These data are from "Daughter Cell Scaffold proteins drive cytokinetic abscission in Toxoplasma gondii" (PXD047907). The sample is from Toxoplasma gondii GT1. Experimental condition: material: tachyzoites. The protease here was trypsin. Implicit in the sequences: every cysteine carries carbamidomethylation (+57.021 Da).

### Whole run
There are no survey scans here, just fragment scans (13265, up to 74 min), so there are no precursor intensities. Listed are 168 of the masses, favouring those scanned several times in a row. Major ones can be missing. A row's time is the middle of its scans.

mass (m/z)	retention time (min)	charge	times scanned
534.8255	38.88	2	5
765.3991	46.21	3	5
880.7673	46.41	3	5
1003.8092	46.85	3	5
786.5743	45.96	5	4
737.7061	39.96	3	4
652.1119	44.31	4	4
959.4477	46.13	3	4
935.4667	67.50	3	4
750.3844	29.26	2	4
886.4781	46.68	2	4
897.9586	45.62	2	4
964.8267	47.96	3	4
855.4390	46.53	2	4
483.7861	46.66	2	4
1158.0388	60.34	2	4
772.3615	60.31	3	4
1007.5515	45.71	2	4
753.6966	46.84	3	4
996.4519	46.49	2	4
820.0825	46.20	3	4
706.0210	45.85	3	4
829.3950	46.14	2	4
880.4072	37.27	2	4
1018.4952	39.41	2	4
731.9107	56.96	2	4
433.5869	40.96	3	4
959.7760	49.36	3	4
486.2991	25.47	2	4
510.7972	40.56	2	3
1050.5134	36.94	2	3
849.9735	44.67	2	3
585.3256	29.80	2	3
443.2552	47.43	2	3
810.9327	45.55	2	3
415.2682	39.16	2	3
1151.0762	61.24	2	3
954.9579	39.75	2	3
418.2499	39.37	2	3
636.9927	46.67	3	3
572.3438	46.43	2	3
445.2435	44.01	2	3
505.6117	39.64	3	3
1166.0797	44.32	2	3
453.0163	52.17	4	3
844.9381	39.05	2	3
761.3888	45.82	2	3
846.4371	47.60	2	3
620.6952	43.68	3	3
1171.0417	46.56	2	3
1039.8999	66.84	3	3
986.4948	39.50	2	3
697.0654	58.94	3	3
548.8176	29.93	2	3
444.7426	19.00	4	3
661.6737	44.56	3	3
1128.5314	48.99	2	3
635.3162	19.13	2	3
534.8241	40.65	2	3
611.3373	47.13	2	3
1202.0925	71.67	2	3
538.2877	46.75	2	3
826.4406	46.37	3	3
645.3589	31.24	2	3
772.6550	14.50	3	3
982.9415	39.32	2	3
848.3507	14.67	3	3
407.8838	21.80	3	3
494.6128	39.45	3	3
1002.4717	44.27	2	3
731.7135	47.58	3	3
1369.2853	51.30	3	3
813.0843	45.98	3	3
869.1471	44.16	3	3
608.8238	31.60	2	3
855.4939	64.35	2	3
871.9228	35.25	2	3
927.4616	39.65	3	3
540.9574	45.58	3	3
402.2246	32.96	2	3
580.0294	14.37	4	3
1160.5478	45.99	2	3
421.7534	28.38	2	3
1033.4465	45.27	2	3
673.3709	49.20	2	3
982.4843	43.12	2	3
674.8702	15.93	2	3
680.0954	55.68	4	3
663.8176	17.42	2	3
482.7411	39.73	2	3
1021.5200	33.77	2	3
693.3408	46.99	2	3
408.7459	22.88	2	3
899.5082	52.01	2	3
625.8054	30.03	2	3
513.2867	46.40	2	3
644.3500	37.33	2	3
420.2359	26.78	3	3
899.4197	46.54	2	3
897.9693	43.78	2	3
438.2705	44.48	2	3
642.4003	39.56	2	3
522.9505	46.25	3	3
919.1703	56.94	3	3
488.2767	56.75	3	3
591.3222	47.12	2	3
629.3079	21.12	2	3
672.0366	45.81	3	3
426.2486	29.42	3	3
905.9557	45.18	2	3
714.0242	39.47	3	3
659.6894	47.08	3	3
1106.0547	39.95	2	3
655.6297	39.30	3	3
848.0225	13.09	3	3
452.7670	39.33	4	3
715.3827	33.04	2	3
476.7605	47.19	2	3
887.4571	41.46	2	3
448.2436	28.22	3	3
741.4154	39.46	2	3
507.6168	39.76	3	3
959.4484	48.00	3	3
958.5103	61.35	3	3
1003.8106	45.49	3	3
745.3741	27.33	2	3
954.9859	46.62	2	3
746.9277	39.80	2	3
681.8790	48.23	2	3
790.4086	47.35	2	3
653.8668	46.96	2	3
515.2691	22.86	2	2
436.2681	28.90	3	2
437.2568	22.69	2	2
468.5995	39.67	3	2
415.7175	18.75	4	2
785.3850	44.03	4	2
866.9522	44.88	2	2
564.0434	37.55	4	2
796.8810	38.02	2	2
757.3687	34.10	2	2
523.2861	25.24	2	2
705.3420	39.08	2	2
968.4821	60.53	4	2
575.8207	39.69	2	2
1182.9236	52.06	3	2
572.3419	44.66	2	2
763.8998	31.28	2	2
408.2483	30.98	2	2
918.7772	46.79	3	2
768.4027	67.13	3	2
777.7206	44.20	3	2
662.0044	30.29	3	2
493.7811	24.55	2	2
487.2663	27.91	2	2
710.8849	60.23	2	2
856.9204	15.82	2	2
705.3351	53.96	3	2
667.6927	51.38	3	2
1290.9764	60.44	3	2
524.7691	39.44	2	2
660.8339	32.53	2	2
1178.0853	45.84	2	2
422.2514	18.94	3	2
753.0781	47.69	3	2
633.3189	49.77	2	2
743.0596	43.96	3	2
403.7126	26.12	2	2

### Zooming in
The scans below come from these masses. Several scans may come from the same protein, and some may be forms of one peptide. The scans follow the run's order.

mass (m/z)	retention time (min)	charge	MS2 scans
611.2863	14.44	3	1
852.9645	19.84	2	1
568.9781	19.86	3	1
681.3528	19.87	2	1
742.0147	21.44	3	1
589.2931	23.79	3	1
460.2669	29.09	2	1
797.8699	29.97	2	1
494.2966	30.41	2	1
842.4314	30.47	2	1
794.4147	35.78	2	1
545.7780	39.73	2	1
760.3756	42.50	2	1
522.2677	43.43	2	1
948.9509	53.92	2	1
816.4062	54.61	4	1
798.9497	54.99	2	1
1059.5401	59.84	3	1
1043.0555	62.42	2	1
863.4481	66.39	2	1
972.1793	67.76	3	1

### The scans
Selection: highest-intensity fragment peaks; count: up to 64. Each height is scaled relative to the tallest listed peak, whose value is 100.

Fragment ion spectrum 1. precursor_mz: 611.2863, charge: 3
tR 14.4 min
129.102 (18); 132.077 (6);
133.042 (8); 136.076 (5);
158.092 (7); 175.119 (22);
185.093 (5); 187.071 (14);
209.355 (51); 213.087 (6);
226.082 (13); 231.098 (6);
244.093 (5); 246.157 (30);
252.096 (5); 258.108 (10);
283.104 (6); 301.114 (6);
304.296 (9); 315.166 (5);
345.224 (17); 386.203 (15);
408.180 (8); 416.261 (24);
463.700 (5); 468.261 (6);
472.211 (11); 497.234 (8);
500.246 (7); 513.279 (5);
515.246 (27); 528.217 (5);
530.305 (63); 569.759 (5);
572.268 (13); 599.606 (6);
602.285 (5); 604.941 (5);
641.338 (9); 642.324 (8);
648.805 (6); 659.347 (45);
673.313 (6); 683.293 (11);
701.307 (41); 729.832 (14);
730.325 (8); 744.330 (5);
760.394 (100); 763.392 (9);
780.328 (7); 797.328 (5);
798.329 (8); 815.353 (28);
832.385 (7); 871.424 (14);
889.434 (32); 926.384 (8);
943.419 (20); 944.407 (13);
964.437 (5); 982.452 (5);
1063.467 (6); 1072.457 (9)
Candidates, best first:
* KGEAEGENQETENAVAR (confidence 99%)
Peaks accounted for: 760.394: y7+, 530.305: y5+, 659.347: y6+, 701.307: b7+, 889.434: y8+, 246.157: y2+, 815.353: b8+, 515.246: b5+, 416.261: y4+, 175.119: y1+, 943.419: b9+, 345.224: y3+, 386.203: b4+, 187.071: int(GE), 871.424: y8-H2O+, 572.268: b6+, 226.082: int(EN-H2O), 472.211: b9++, 683.293: b7-H2O+, 258.108: int(QE), 1072.457: b10+, 641.338: y6-H2O+, 926.384: b9-NH3+, 642.324: y6-NH3+, 798.329: b8-NH3+, 497.234: b5-H2O+, 408.180: b8++, 158.092: y1-NH3+, 500.246: y9-H2O++, 673.313: a7+, 283.104: int(GEN-H2O), 301.114: int(GEN), 231.098: int(ET), 213.087: int(ET-H2O), 185.093: b4-NH3++, 528.217: b10-NH3++, 513.279: y5-NH3+, 315.166: b3+, 244.093: int(EN), 463.700: b9-NH3++

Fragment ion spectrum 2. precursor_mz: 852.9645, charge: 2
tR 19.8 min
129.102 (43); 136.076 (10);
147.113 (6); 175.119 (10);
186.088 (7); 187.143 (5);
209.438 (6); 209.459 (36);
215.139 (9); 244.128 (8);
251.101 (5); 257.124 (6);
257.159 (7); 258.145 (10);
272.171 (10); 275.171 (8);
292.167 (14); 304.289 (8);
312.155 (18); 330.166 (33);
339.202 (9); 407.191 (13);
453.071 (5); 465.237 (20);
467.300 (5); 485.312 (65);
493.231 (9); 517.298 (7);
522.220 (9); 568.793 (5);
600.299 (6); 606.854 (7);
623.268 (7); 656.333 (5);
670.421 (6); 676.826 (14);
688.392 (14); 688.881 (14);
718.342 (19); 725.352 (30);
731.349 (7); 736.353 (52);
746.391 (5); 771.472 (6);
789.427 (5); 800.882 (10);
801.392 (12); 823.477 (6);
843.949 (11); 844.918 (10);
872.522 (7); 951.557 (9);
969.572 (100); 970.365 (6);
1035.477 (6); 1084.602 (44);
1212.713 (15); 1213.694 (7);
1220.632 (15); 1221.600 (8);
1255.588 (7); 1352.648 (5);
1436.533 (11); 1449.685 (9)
Candidates, best first:
* LTDYKDPTTGKPLQK (confidence 99%)
Peaks accounted for: 969.572: y9+, 485.312: y4+, 736.353: b6+, 1084.602: y10+, 129.102: y1-H2O+, 330.166: b3+, 465.237: a4+, 718.342: b6-H2O+, 312.155: b3-H2O+, 1212.713: y11+, 1220.632: b11+, 688.392: y12++, 292.167: int(YK), 407.191: int(DYK), 843.949: p-H2O++, 258.145: y2-NH3+, 136.076: immonium Y, 493.231: b4+, 522.220: int(DYKD), 339.202: int(PLQ), 951.557: y9-H2O+, 215.139: b2+, 275.171: y2+, 244.128: int(KD), 606.854: y11++, 872.522: y8+, 771.472: y7+, 147.113: y1+, 670.421: y6+, 467.300: y4-H2O+, 187.143: a2+

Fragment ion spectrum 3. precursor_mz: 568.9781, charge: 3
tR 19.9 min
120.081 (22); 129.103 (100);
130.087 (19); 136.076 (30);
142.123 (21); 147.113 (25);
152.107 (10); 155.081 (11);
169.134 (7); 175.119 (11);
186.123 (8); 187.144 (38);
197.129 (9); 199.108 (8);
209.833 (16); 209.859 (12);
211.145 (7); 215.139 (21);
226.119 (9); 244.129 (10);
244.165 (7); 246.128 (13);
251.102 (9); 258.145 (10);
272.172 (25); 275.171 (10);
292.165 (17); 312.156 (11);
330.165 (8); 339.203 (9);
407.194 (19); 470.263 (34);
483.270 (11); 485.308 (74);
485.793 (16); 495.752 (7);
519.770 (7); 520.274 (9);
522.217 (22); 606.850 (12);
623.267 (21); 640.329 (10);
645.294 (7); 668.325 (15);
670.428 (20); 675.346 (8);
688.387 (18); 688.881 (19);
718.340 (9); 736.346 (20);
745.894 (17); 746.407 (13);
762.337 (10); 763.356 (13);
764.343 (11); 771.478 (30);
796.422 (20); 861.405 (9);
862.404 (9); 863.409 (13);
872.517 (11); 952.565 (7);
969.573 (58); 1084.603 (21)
The same neutral mass as scan 2, in a different charge state and at about the same time. Shared peaks include that scan's y4+, y6+, y7+, y8+, y9+, y10+, y11++ and y12++.
Candidates, best first:
* LTDYKDPTTGKPLQK (confidence 99%)
Peaks accounted for: 129.103: y1-H2O+, 485.308: y4+, 969.573: y9+, 187.144: a2+, 136.076: immonium Y, 771.478: y7+, 147.113: y1+, 522.217: int(DYKD), 1084.603: y10+, 215.139: b2+, 670.428: y6+, 736.346: b6+, 796.422: y14++, 130.087: y1-NH3+, 407.194: int(DYK), 688.387: y12++, 745.894: y13++, 292.165: int(YK), 606.850: y11++, 872.517: y8+, 312.156: b3-H2O+, 244.129: int(KD), 275.171: y2+, 258.145: y2-NH3+, 197.129: b2-H2O+, 718.340: b6-H2O+, 339.203: int(PLQ), 330.165: b3+, 199.108: int(PT), 186.123: int(GK), 211.145: int(PL)

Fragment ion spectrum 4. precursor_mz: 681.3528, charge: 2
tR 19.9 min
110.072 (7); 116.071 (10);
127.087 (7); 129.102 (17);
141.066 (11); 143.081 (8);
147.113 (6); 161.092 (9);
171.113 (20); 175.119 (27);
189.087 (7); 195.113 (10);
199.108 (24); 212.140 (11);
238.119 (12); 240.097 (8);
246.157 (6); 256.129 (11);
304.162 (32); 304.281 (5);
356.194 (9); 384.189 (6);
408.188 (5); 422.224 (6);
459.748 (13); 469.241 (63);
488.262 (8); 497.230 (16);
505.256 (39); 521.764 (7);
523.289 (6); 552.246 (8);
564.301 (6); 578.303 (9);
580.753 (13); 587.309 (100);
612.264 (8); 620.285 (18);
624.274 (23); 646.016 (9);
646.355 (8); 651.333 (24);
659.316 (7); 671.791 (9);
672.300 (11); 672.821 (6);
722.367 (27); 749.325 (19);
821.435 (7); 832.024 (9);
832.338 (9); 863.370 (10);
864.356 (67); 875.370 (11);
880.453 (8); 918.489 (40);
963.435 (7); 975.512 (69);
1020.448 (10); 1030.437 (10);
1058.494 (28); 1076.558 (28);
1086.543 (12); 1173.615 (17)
Candidates, best first:
* STPTGPVASAASSTK (confidence 99%)
Peaks accounted for: 587.309: y13++, 975.512: y11+, 918.489: y10+, 1076.558: y12+, 722.367: y8+, 651.333: y7+, 129.102: y1-H2O+, 1173.615: y13+, 459.748: y10++, 238.119: int(PTG-H2O), 256.129: int(PTG), 161.092: a2+, 578.303: y13-H2O++, 488.262: y11++, 189.087: b2+, 821.435: y9+, 147.113: y1+, 564.301: y6+, 523.289: int(PTGPVA), 422.224: y4+

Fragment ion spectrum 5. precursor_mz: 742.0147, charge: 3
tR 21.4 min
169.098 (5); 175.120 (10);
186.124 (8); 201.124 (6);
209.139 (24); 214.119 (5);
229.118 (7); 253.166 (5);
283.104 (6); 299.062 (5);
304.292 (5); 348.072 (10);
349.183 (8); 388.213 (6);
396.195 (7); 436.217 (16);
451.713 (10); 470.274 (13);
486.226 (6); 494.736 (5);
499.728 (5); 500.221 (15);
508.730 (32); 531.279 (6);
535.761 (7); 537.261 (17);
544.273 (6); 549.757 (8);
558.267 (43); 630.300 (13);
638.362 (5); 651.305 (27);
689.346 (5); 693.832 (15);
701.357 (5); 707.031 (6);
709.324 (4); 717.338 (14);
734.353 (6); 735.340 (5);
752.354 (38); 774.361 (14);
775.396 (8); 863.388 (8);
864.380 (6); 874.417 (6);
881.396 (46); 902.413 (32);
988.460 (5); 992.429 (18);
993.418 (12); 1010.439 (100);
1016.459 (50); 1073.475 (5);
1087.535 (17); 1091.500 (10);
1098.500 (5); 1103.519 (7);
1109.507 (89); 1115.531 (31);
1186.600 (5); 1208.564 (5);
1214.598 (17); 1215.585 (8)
Candidates, best first:
* LRAECSGQNVVEETNTSSSR (confidence 99%)
Peaks accounted for: 1010.439: y9+, 1109.507: y10+, 1016.459: b9+, 881.396: y8+, 558.267: b10++, 752.354: y7+, 508.730: b9++, 902.413: b8+, 1115.531: b10+, 651.305: y6+, 992.429: y9-H2O+, 1214.598: b11+, 537.261: y5+, 1087.535: a10+, 436.217: y4+, 500.221: b9-NH3++, 717.338: b6+, 774.361: b7+, 470.274: b4+, 630.300: b5+, 993.418: y9-NH3+, 451.713: b8++, 175.120: y1+, 1091.500: y10-H2O+, 186.124: int(NV-CO), 549.757: b10-NH3++, 863.388: y8-H2O+, 349.183: y3+, 229.118: int(VE), 864.380: y8-NH3+, 201.124: int(VE-CO), 874.417: a8+, 734.353: y7-H2O+, 735.340: y7-NH3+, 1186.600: a11+, 499.728: b9-H2O++, 988.460: a9+, 1098.500: b10-NH3+, 253.166: b2-NH3+, 1208.564: y11+, 214.119: int(NV)

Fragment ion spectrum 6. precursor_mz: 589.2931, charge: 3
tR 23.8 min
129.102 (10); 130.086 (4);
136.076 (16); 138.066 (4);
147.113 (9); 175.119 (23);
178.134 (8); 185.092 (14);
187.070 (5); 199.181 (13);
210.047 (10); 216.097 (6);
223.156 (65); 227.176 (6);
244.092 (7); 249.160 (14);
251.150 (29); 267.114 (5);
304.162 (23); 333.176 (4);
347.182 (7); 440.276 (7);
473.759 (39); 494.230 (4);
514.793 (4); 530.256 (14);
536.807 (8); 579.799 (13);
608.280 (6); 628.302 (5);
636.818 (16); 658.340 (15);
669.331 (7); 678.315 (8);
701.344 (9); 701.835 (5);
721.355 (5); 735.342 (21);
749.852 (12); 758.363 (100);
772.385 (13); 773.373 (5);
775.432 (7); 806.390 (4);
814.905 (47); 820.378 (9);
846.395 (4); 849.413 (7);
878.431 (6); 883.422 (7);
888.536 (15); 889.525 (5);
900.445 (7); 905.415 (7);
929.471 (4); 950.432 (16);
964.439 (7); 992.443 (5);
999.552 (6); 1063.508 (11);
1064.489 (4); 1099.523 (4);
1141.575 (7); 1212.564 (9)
Candidates, best first:
* HINENPDFIRPEER (confidence 99%)
Peaks accounted for: 758.363: y12++, 223.156: a2+, 814.905: y13++, 473.759: y7++, 251.150: b2+, 175.119: y1+, 304.162: y2+, 636.818: y10++, 530.256: y4+, 579.799: y9++, 749.852: y12-NH3++, 701.344: y11++, 347.182: b3-H2O+, 244.092: int(NE), 1141.575: y9-NH3+, 669.331: y5-NH3+, 608.280: b5+, 216.097: int(NE-CO), 628.302: y10-NH3++, 806.390: y13-NH3++

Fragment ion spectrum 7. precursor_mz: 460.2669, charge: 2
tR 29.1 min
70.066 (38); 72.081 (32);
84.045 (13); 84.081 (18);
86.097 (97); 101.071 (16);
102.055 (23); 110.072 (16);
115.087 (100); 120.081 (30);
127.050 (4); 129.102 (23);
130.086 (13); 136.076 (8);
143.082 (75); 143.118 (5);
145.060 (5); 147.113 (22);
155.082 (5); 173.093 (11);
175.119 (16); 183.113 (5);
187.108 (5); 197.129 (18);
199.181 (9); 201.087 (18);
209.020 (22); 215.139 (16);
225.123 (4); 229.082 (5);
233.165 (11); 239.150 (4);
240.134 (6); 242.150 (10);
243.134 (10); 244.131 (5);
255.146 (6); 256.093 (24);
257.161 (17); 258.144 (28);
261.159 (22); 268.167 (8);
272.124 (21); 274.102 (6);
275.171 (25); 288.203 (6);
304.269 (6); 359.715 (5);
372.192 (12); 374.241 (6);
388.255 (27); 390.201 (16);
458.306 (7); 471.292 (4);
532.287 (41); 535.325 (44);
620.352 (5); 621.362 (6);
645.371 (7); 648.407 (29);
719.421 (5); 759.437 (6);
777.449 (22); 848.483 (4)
Candidates, best first:
* AAEIFLQK (confidence 99%)
Peaks accounted for: 115.087: a2+, 86.097: immonium L/I, 143.082: b2+, 535.325: y4+, 120.081: immonium F, 648.407: y5+, 258.144: y2-NH3+, 388.255: y3+, 275.171: y2+, 129.102: y1-H2O+, 102.055: immonium E, 777.449: y6+, 147.113: y1+, 261.159: int(IF), 272.124: b3+, 84.081: immonium K-NH3, 201.087: int(AE), 257.161: y2-H2O+, 101.071: immonium Q, 215.139: int(EI-CO), 390.201: int(EIF), 84.045: immonium E-H2O, 130.086: y1-NH3+, 372.192: int(EIF-H2O), 173.093: int(AE-CO), 233.165: int(IF-CO), 242.150: int(LQ), 243.134: int(EI), 268.167: y4++, 759.437: y6-H2O+, 374.241: int(IFL), 244.131: a3+, 848.483: y7+, 225.123: int(EI-H2O)

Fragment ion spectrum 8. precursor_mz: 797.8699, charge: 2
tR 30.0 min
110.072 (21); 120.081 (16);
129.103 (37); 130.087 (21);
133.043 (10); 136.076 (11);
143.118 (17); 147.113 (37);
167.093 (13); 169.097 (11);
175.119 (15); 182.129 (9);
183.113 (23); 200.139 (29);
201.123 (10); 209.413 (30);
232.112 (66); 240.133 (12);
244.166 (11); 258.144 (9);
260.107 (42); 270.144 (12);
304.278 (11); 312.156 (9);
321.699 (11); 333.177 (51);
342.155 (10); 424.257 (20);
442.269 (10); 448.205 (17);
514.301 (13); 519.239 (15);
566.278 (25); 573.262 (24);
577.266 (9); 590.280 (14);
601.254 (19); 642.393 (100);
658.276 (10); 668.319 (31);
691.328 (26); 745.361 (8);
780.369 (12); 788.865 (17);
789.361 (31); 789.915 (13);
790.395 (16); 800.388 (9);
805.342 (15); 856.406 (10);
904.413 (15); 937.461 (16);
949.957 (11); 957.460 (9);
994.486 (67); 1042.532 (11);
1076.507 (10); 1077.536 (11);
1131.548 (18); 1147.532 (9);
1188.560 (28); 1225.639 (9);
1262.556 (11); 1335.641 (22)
Candidates, best first:
* CVFGHGFVTAADGEK (confidence 99%)
Peaks accounted for: 994.486: y10+, 232.112: a2+, 333.177: y3+, 260.107: b2+, 129.103: y1-H2O+, 147.113: y1+, 668.319: y13++, 789.361: p-NH3++, 1188.560: y12+, 691.328: y7+, 566.278: y11++, 573.262: y6-NH3+, 183.113: int(VT-H2O), 1335.641: y13+, 110.072: immonium H, 130.087: y1-NH3+, 601.254: b5+, 1131.548: y11+, 788.865: p-H2O++, 448.205: y4+, 120.081: immonium F, 790.395: y8+, 937.461: y9+, 805.342: b7+, 904.413: b8+, 519.239: y5+, 590.280: y6+, 1262.556: b12+, 201.123: int(VT), 658.276: b6+, 1076.507: b10+, 133.043: a1+, 342.155: int(FGH), 258.144: y2-H2O+, 1147.532: b11+

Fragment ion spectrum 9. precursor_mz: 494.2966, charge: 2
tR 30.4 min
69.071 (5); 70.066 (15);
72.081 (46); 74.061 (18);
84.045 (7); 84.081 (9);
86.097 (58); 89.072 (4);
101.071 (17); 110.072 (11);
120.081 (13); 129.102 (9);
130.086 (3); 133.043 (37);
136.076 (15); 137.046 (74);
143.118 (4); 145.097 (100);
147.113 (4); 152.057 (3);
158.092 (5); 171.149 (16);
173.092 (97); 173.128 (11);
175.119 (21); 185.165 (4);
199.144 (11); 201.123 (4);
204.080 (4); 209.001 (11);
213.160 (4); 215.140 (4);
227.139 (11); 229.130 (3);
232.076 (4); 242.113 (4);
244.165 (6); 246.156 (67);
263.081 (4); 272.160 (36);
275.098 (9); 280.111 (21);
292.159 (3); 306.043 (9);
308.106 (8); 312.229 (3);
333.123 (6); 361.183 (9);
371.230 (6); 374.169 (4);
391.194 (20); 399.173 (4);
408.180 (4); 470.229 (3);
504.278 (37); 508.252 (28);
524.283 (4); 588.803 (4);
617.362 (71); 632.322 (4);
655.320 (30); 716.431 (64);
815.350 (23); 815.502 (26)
Candidates, best first:
* TAVVLLSER (confidence 99%)
Peaks accounted for: 145.097: a2+, 173.092: b2+, 617.362: y5+, 716.431: y6+, 86.097: immonium L/I, 72.081: immonium V, 504.278: y4+, 272.160: b3+, 815.502: y7+, 175.119: y1+, 391.194: y3+, 74.061: a1+, 171.149: int(VV-CO), 199.144: int(VV), 173.128: int(LS-CO), 84.045: immonium E-H2O, 371.230: b4+, 244.165: a3+, 158.092: y1-NH3+, 201.123: int(LS), 374.169: y3-NH3+, 213.160: int(VL), 185.165: int(VL-CO), 312.229: int(VVL)

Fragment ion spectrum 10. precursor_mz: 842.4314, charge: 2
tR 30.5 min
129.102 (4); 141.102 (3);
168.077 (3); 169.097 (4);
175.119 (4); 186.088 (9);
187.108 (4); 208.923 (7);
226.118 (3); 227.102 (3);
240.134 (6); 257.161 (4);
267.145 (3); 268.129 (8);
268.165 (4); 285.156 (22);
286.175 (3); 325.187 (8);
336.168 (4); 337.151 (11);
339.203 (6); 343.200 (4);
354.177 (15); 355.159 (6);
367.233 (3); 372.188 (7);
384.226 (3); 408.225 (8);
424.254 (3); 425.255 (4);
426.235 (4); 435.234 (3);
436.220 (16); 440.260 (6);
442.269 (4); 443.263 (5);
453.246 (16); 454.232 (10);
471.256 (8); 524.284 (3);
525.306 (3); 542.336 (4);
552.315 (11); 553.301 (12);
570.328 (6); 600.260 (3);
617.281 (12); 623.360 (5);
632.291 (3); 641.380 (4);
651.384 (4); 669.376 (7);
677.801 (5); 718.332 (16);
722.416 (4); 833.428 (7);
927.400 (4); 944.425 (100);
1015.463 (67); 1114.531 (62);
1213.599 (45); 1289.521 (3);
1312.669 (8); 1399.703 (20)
Candidates, best first:
* QGVSVVVAPETPCQGR (confidence 99%)
Peaks accounted for: 944.425: y8+, 1015.463: y9+, 1114.531: y10+, 1213.599: y11+, 285.156: b3+, 1399.703: y13+, 453.246: b5-H2O+, 718.332: y6+, 354.177: b4-H2O+, 617.281: y5+, 553.301: b6-NH3+, 552.315: b6-H2O+, 454.232: b5-NH3+, 186.088: b2+, 1312.669: y12+, 268.129: b3-NH3+, 471.256: b5+, 372.188: b4+, 833.428: p-H2O++, 570.328: b6+, 355.159: b4-NH3+, 443.263: a5+, 927.400: y8-NH3+, 257.161: a3+, 169.097: int(AP), 651.384: b7-H2O+, 722.416: b8-H2O+, 343.200: int(GVSV), 187.108: int(VS), 268.165: int(VAP), 175.119: y1+, 141.102: int(AP-CO), 227.102: int(PE), 367.233: int(VVAP), 267.145: b3-H2O+, 600.260: y5-NH3+, 286.175: int(VSV), 168.077: b2-H2O+

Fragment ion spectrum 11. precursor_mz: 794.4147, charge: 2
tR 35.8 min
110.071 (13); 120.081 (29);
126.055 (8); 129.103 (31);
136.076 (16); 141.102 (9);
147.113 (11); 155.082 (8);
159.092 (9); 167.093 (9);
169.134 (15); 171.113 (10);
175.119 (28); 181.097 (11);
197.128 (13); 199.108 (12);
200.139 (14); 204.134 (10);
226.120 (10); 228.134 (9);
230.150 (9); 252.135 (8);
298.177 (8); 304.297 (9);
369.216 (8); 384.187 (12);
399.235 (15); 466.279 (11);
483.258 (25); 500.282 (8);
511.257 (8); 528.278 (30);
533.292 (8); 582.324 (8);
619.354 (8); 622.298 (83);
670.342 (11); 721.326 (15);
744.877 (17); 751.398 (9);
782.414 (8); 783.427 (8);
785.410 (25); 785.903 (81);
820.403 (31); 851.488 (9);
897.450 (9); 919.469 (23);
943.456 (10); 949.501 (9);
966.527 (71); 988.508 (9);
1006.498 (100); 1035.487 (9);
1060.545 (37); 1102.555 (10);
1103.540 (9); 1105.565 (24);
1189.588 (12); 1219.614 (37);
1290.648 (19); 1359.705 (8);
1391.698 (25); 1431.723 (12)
Candidates, best first:
* RLEEPLLDLSCSR (confidence 99%)
Peaks accounted for: 622.298: y5+, 785.903: p-NH3++, 966.527: b8+, 1060.545: y9+, 528.278: b4+, 175.119: y1+, 785.410: p-H2O++, 399.235: b3+, 1431.723: y12+, 1189.588: y10+, 949.501: b8-NH3+, 500.282: a4+, 511.257: b4-NH3+

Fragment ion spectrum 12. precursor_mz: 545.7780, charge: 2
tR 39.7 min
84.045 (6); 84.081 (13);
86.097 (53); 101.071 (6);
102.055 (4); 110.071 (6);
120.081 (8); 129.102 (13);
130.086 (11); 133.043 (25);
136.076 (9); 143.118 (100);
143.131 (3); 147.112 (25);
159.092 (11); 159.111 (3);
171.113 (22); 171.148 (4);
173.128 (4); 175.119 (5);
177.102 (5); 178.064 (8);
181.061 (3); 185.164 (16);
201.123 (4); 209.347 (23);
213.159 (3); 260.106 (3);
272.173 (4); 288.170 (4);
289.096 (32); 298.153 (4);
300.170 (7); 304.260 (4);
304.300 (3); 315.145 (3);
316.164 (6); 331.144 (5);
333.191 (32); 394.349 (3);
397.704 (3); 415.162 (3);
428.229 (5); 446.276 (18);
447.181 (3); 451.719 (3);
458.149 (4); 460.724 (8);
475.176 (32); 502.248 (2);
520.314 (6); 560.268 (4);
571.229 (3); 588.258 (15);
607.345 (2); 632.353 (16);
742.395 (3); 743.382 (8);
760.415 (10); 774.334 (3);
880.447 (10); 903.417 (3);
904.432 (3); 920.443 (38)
Candidates, best first:
* AVCQWLWK (confidence 99%)
Peaks accounted for: 143.118: a2+, 86.097: immonium L/I, 920.443: y6+, 333.191: y2+, 289.096: int(CQ), 475.176: int(CQW), 147.112: y1+, 133.043: immonium C(cam), 171.113: b2+, 446.276: y3+, 632.353: y4+, 588.258: int(CQWL), 84.081: immonium K-NH3, 129.102: y1-H2O+, 159.092: immonium W, 130.086: y1-NH3+, 760.415: y5+, 460.724: y6++, 743.382: y5-NH3+, 300.170: int(WL), 101.071: immonium Q, 84.045: immonium Q-NH3, 316.164: y2-NH3+, 428.229: int(QWL), 331.144: b3+, 272.173: int(WL-CO), 315.145: int(QW), 903.417: y6-NH3+, 260.106: int(VC)

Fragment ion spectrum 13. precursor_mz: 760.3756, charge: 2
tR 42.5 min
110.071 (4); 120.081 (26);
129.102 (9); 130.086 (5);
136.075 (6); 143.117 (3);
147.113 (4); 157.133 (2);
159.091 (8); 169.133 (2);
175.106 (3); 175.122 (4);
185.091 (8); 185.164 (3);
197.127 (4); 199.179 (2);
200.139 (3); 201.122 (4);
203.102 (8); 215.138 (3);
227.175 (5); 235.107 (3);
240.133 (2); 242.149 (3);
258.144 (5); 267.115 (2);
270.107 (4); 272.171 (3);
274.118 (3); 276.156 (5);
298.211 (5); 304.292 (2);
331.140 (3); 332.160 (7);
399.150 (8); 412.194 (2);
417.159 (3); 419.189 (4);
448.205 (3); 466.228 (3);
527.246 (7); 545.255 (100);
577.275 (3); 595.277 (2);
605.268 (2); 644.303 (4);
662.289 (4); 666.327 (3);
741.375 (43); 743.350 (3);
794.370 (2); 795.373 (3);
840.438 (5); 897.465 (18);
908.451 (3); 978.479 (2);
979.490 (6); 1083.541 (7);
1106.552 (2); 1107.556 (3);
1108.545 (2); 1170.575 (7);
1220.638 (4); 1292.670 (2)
Candidates, best first:
* TTFSWGVPVPGDEK (confidence 99%)
Peaks accounted for: 545.255: y5+, 741.375: y7+, 120.081: immonium F, 897.465: y9+, 129.102: y1-H2O+, 185.091: b2-H2O+, 399.150: int(PGDE), 159.091: immonium W, 203.102: b2+, 332.160: b3-H2O+, 1083.541: y10+, 1170.575: y11+, 527.246: y5-H2O+, 130.086: y1-NH3+, 840.438: y8+, 276.156: y2+, 258.144: y2-H2O+, 270.107: int(PGD), 197.127: int(VP), 147.113: y1+, 662.289: b6-H2O+, 419.189: b4-H2O+, 235.107: int(FS), 448.205: y4+, 175.106: a2+, 331.140: int(SWG), 274.118: int(SW), 577.275: y11-NH3++, 466.228: int(PVPGD), 169.133: int(VP-CO), 605.268: b5-H2O+
Likely co-fragmented peptide: LLALQAIETPEYR (2+, m/z 758.92): 227.175: b2+, 298.211: b3+, 794.370: y6+, 978.479: y8+, 1106.552: y9+

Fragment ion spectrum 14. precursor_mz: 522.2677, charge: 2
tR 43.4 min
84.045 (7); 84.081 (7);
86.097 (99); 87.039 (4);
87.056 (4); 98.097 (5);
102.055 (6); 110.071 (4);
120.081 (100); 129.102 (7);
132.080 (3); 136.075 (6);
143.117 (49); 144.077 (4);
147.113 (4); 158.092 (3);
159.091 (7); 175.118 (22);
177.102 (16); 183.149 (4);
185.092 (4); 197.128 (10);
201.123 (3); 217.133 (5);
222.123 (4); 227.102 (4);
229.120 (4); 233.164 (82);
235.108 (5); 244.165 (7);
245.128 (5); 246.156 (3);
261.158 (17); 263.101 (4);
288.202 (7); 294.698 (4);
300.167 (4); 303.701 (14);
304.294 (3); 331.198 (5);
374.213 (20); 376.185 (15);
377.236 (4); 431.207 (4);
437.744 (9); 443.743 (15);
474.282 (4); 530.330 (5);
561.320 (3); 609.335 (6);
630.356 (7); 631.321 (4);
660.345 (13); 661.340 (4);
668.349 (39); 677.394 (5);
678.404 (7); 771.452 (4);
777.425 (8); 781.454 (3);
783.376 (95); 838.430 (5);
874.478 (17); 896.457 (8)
Candidates, best first:
* FIDFFGAAR (confidence 99%)
Peaks accounted for: 120.081: immonium F, 86.097: immonium L/I, 783.376: y7+, 233.164: a2+, 668.349: y6+, 175.118: y1+, 374.213: y4+, 261.158: b2+, 376.185: b3+, 896.457: y8+, 235.108: int(DF-CO), 229.120: int(ID), 300.167: y3-NH3+, 263.101: int(DF), 158.092: y1-NH3+, 246.156: y2+, 201.123: int(ID-CO)

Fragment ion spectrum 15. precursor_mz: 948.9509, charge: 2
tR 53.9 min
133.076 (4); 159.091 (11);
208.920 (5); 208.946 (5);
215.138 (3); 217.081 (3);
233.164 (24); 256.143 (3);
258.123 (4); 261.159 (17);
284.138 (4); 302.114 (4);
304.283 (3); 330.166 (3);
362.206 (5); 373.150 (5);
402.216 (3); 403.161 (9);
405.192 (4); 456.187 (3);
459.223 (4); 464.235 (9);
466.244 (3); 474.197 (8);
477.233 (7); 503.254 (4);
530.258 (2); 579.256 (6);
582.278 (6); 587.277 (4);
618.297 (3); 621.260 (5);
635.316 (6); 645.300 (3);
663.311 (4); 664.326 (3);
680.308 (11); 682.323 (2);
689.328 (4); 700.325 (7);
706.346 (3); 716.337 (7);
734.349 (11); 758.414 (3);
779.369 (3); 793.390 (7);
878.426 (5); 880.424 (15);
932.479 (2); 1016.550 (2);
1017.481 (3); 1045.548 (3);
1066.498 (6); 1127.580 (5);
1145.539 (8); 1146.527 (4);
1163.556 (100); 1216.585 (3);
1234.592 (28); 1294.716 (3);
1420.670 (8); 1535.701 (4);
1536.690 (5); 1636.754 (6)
Candidates, best first:
* FLTDWAPWSLTDSTEK (confidence 99%)
Peaks accounted for: 1163.556: y10+, 1234.592: y11+, 233.164: a2+, 261.159: b2+, 880.424: y8+, 680.308: y6+, 159.091: immonium W, 734.349: b6+, 403.161: int(TDW), 464.235: y4+, 474.197: int(TDWA), 1145.539: y10-H2O+, 1420.670: y12+, 700.325: int(PWSLTD), 477.233: b4+, 716.337: b6-H2O+, 793.390: y7+, 1636.754: y14+, 1066.498: y9+, 635.316: a5+, 579.256: y5+, 582.278: y10++, 373.150: int(DWA), 362.206: b3+, 663.311: b5+, 1535.701: y13+, 284.138: int(PW), 258.123: int(WA), 1146.527: y10-NH3+, 459.223: b4-H2O+, 302.114: int(DW), 215.138: int(LT), 1017.481: b8+, 330.166: int(LTD), 1216.585: y11-H2O+, 217.081: int(TD), 256.143: int(PW-CO), 645.300: b5-H2O+

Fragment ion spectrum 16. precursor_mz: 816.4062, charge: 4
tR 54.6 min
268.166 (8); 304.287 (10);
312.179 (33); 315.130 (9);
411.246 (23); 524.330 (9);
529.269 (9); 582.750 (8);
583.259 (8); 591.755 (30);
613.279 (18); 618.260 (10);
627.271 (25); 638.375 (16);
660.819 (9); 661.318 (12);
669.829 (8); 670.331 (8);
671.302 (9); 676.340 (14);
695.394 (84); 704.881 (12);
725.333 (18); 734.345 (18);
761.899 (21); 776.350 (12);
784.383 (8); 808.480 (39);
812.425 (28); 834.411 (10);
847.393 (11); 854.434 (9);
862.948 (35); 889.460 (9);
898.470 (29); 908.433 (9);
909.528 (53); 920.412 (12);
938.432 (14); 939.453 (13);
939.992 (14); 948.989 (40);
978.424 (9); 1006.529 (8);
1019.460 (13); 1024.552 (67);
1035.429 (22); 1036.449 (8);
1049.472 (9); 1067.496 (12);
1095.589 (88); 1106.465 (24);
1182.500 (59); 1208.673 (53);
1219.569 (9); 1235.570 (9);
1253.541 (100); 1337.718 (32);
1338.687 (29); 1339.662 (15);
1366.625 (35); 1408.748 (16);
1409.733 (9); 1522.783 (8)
Candidates, best first:
* FGSDLRFDEDALTATTNAELADTLGNLVHR (confidence 99%)
Peaks accounted for: 1253.541: b11+, 1095.589: y10+, 695.394: y6+, 1024.552: y9+, 1182.500: b10+, 1208.673: y11+, 909.528: y8+, 948.989: y18++, 808.480: y7+, 1366.625: b12+, 862.948: y16++, 312.179: y2+, 1337.718: y12+, 591.755: b10++, 898.470: y17++, 812.425: y15++, 627.271: b11++, 411.246: y3+, 761.899: y14++, 734.345: b13++, 725.333: b13-H2O++, 1408.748: y13+, 638.375: y5+, 938.432: b8+, 939.992: y18-H2O++, 676.340: b6+, 1019.460: b19-NH3++, 704.881: y13++, 920.412: b8-H2O+, 1049.472: b9-H2O+, 889.460: y17-H2O++, 524.330: y4+, 854.434: y16-NH3++, 315.130: int(NAE), 1006.529: y9-H2O+, 582.750: b10-H2O++, 1522.783: y14+

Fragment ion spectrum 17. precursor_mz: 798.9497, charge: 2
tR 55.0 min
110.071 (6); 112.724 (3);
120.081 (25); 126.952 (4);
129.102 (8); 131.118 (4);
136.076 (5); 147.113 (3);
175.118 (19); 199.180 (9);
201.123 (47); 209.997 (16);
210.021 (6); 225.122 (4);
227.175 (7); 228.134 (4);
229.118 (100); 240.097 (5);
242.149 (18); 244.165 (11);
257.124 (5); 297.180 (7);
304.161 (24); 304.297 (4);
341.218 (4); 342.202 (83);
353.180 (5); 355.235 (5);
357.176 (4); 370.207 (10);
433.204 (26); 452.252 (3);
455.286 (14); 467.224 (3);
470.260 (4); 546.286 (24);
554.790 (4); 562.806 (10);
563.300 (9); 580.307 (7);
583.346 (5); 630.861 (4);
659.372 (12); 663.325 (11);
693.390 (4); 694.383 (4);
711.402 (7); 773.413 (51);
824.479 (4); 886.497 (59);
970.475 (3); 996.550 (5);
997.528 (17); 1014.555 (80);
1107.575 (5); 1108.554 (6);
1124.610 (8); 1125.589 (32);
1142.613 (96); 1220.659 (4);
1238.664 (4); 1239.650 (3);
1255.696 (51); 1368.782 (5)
Candidates, best first:
* DLLLQQLNLLEER (confidence 99%)
Peaks accounted for: 229.118: b2+, 1142.613: y9+, 342.202: b3+, 1014.555: y8+, 886.497: y7+, 773.413: y6+, 1255.696: y10+, 201.123: a2+, 1125.589: y9-NH3+, 433.204: y3+, 304.161: y2+, 546.286: y4+, 175.118: y1+, 242.149: int(LQ), 997.528: y8-NH3+, 455.286: b4+, 659.372: y5+, 562.806: y9-H2O++, 370.207: int(LQQ), 563.300: y9-NH3++, 199.180: int(LL-CO), 1124.610: y9-H2O+, 227.175: int(LL), 711.402: b6+, 583.346: b5+, 355.235: int(LLQ), 996.550: y8-H2O+, 1368.782: y11+, 257.124: int(QQ), 228.134: int(LN), 824.479: b7+, 470.260: int(NLLE), 341.218: int(LNL), 693.390: b6-H2O+, 1238.664: y10-NH3+

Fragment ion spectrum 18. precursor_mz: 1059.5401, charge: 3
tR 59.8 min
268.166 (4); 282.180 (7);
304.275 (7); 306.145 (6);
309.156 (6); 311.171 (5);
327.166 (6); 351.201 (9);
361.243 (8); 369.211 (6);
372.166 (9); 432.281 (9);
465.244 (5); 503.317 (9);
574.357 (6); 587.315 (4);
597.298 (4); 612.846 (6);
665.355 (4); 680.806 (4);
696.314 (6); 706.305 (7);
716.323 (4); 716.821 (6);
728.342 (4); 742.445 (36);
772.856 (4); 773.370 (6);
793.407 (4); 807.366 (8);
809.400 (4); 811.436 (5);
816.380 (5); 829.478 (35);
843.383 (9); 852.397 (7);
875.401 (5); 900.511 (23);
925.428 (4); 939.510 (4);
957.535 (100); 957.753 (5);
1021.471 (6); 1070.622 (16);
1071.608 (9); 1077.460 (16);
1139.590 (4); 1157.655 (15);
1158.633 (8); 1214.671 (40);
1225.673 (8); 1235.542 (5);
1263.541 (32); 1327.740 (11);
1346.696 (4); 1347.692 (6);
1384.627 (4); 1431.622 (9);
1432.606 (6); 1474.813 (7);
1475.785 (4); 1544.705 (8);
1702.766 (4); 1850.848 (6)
Candidates, best first:
* YAHPTSAFSDWPALSAFLGSLGASPAAAATLK (confidence 99%)
Peaks accounted for: 957.535: y11+, 1214.671: y14+, 742.445: y8+, 829.478: y9+, 1263.541: b11+, 900.511: y10+, 1070.622: y12+, 1077.460: b10+, 1157.655: y13+, 1327.740: y15+, 432.281: y4+, 503.317: y5+, 372.166: b3+, 1431.622: b13+, 361.243: y3+, 1544.705: b14+, 807.366: b15-H2O++, 1474.813: y16+, 282.180: int(PAL), 716.821: b13++ M+1, 306.145: int(SAF), 369.211: int(PALS), 574.357: y6+, 327.166: int(ASPA), 1235.542: a11+, 875.401: b8+, 311.171: int(PAAA), 816.380: b15++, 772.856: b14++, 587.315: int(PALSAF), 939.510: y11-H2O+, 728.342: b7+, 925.428: b17++, 716.323: b13++, 1702.766: b16+, 680.806: b12++

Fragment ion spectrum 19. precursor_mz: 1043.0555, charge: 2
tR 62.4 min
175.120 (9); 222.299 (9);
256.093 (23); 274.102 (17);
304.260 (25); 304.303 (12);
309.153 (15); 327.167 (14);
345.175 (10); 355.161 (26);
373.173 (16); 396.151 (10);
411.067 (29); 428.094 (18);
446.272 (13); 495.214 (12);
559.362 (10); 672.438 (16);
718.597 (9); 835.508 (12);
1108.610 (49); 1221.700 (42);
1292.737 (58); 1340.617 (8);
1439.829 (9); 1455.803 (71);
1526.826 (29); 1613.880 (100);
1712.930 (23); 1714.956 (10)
Candidates, best first:
* EGSVVSAYAICLYLLSLAR (confidence 99%)
Peaks accounted for: 1613.880: y14+, 1455.803: y12+, 1292.737: y11+, 1108.610: y9+, 1221.700: y10+, 1526.826: y13+, 355.161: b4-H2O+, 1712.930: y15+, 256.093: b3-H2O+, 274.102: b3+, 672.438: y6+, 373.173: b4+, 446.272: y4+, 835.508: y7+, 345.175: a4+, 559.362: y5+, 175.120: y1+

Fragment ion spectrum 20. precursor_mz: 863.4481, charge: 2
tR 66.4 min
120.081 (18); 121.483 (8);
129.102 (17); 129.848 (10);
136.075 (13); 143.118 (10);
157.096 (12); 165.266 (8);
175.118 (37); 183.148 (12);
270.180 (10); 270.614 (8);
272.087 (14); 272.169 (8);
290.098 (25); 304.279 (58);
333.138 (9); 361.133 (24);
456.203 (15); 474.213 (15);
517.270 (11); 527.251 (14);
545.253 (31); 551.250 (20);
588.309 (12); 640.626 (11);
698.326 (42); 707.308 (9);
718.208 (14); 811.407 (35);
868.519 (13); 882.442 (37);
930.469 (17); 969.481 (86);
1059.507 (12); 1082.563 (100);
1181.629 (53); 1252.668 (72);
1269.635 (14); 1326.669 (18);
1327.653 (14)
Candidates, best first:
* SSDALAVLSALFGGFDR (confidence 99%)
Peaks accounted for: 1082.563: y10+, 969.481: y9+, 1252.668: y12+, 1181.629: y11+, 698.326: y6+, 882.442: y8+, 175.118: y1+, 811.407: y7+, 545.253: b6+, 290.098: b3+, 361.133: b4+, 551.250: y5+, 120.081: immonium F, 474.213: b5+, 456.203: b5-H2O+, 272.087: b3-H2O+, 527.251: b6-H2O+, 333.138: a4+

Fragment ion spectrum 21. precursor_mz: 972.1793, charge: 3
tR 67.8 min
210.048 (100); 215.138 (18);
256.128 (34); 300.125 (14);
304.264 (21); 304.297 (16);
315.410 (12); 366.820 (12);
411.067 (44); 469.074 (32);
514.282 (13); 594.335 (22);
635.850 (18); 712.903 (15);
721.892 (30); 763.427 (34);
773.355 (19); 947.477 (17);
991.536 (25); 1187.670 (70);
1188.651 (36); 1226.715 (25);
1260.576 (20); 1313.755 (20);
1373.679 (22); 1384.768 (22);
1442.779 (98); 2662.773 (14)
Candidates, best first:
* TLADLSPWFDNLVPGTPVEVGDILFAK (confidence 90%)
Peaks accounted for: 1442.779: y14+, 1187.670: y11+, 763.427: y7+, 256.128: int(PGT), 721.892: y14++, 991.536: y9+, 1373.679: b12+, 594.335: y11++, 1260.576: b11+, 773.355: int(PWFDNL), 635.850: y12-H2O++, 215.138: b2+, 514.282: b5+

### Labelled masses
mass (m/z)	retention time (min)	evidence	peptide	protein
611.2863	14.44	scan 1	KGEAEGENQETENAVAR	Uncharacterized protein (S7UN97)
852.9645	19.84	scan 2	LTDYKDPTTGKPLQK	methionine--tRNA ligase (S7VYI1)
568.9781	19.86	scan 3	LTDYKDPTTGKPLQK	methionine--tRNA ligase (S7VYI1)
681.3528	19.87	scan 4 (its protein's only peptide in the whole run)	STPTGPVASAASSTK	SRP19 protein (S7UNZ1) (rests on one peptide)
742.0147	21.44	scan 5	LRAECSGQNVVEETNTSSSR	Uncharacterized protein (S7UN97)
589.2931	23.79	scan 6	HINENPDFIRPEER	methionine--tRNA ligase (S7VYI1)
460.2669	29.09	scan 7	AAEIFLQK	methionine--tRNA ligase (S7VYI1)
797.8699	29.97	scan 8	CVFGHGFVTAADGEK	methionine--tRNA ligase (S7VYI1)
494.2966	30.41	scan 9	TAVVLLSER	methionine--tRNA ligase (S7VYI1)
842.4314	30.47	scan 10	QGVSVVVAPETPCQGR	methionine--tRNA ligase (S7VYI1)
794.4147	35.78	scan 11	RLEEPLLDLSCSR	methionine--tRNA ligase (S7VYI1)
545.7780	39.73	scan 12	AVCQWLWK	methionine--tRNA ligase (S7VYI1)
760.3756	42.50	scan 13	TTFSWGVPVPGDEK	methionine--tRNA ligase (S7VYI1)
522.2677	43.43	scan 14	FIDFFGAAR	Uncharacterized protein (S7UN97)
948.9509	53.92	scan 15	FLTDWAPWSLTDSTEK	methionine--tRNA ligase (S7VYI1)
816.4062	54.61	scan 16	FGSDLRFDEDALTATTNAELADTLGNLVHR	methionine--tRNA ligase (S7VYI1)
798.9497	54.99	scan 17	DLLLQQLNLLEER	methionine--tRNA ligase (S7VYI1)
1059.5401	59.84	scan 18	YAHPTSAFSDWPALSAFLGSLGASPAAAATLK	methionine--tRNA ligase (S7VYI1)
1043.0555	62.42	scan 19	EGSVVSAYAICLYLLSLAR	methionine--tRNA ligase (S7VYI1)
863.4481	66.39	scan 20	SSDALAVLSALFGGFDR	Uncharacterized protein (S7UN97)
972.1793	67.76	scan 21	TLADLSPWFDNLVPGTPVEVGDILFAK	methionine--tRNA ligase (S7VYI1)

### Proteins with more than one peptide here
- Scans 1, 5, 14 and 20: 4 peptides of Uncharacterized protein (TGGT1_287180, S7UN97). These scans cover residues 1236-1252, 1416-1432, 1729-1737 and 1920-1939 of its 2072 residues.
- Scans 2, 3, 6, 7, 8, 9, 10, 11, 12, 13, 15, 16, 17, 18, 19 and 21: 15 peptides of methionine--tRNA ligase (TGGT1_289300, S7VYI1). These scans cover residues 92-110, 163-175, 212-243, 375-382, 414-428, 448-461, 468-494, 555-569, 602-631, 692-707, 746-772, 778-785, 827-835 and 956-971 of its 976 residues.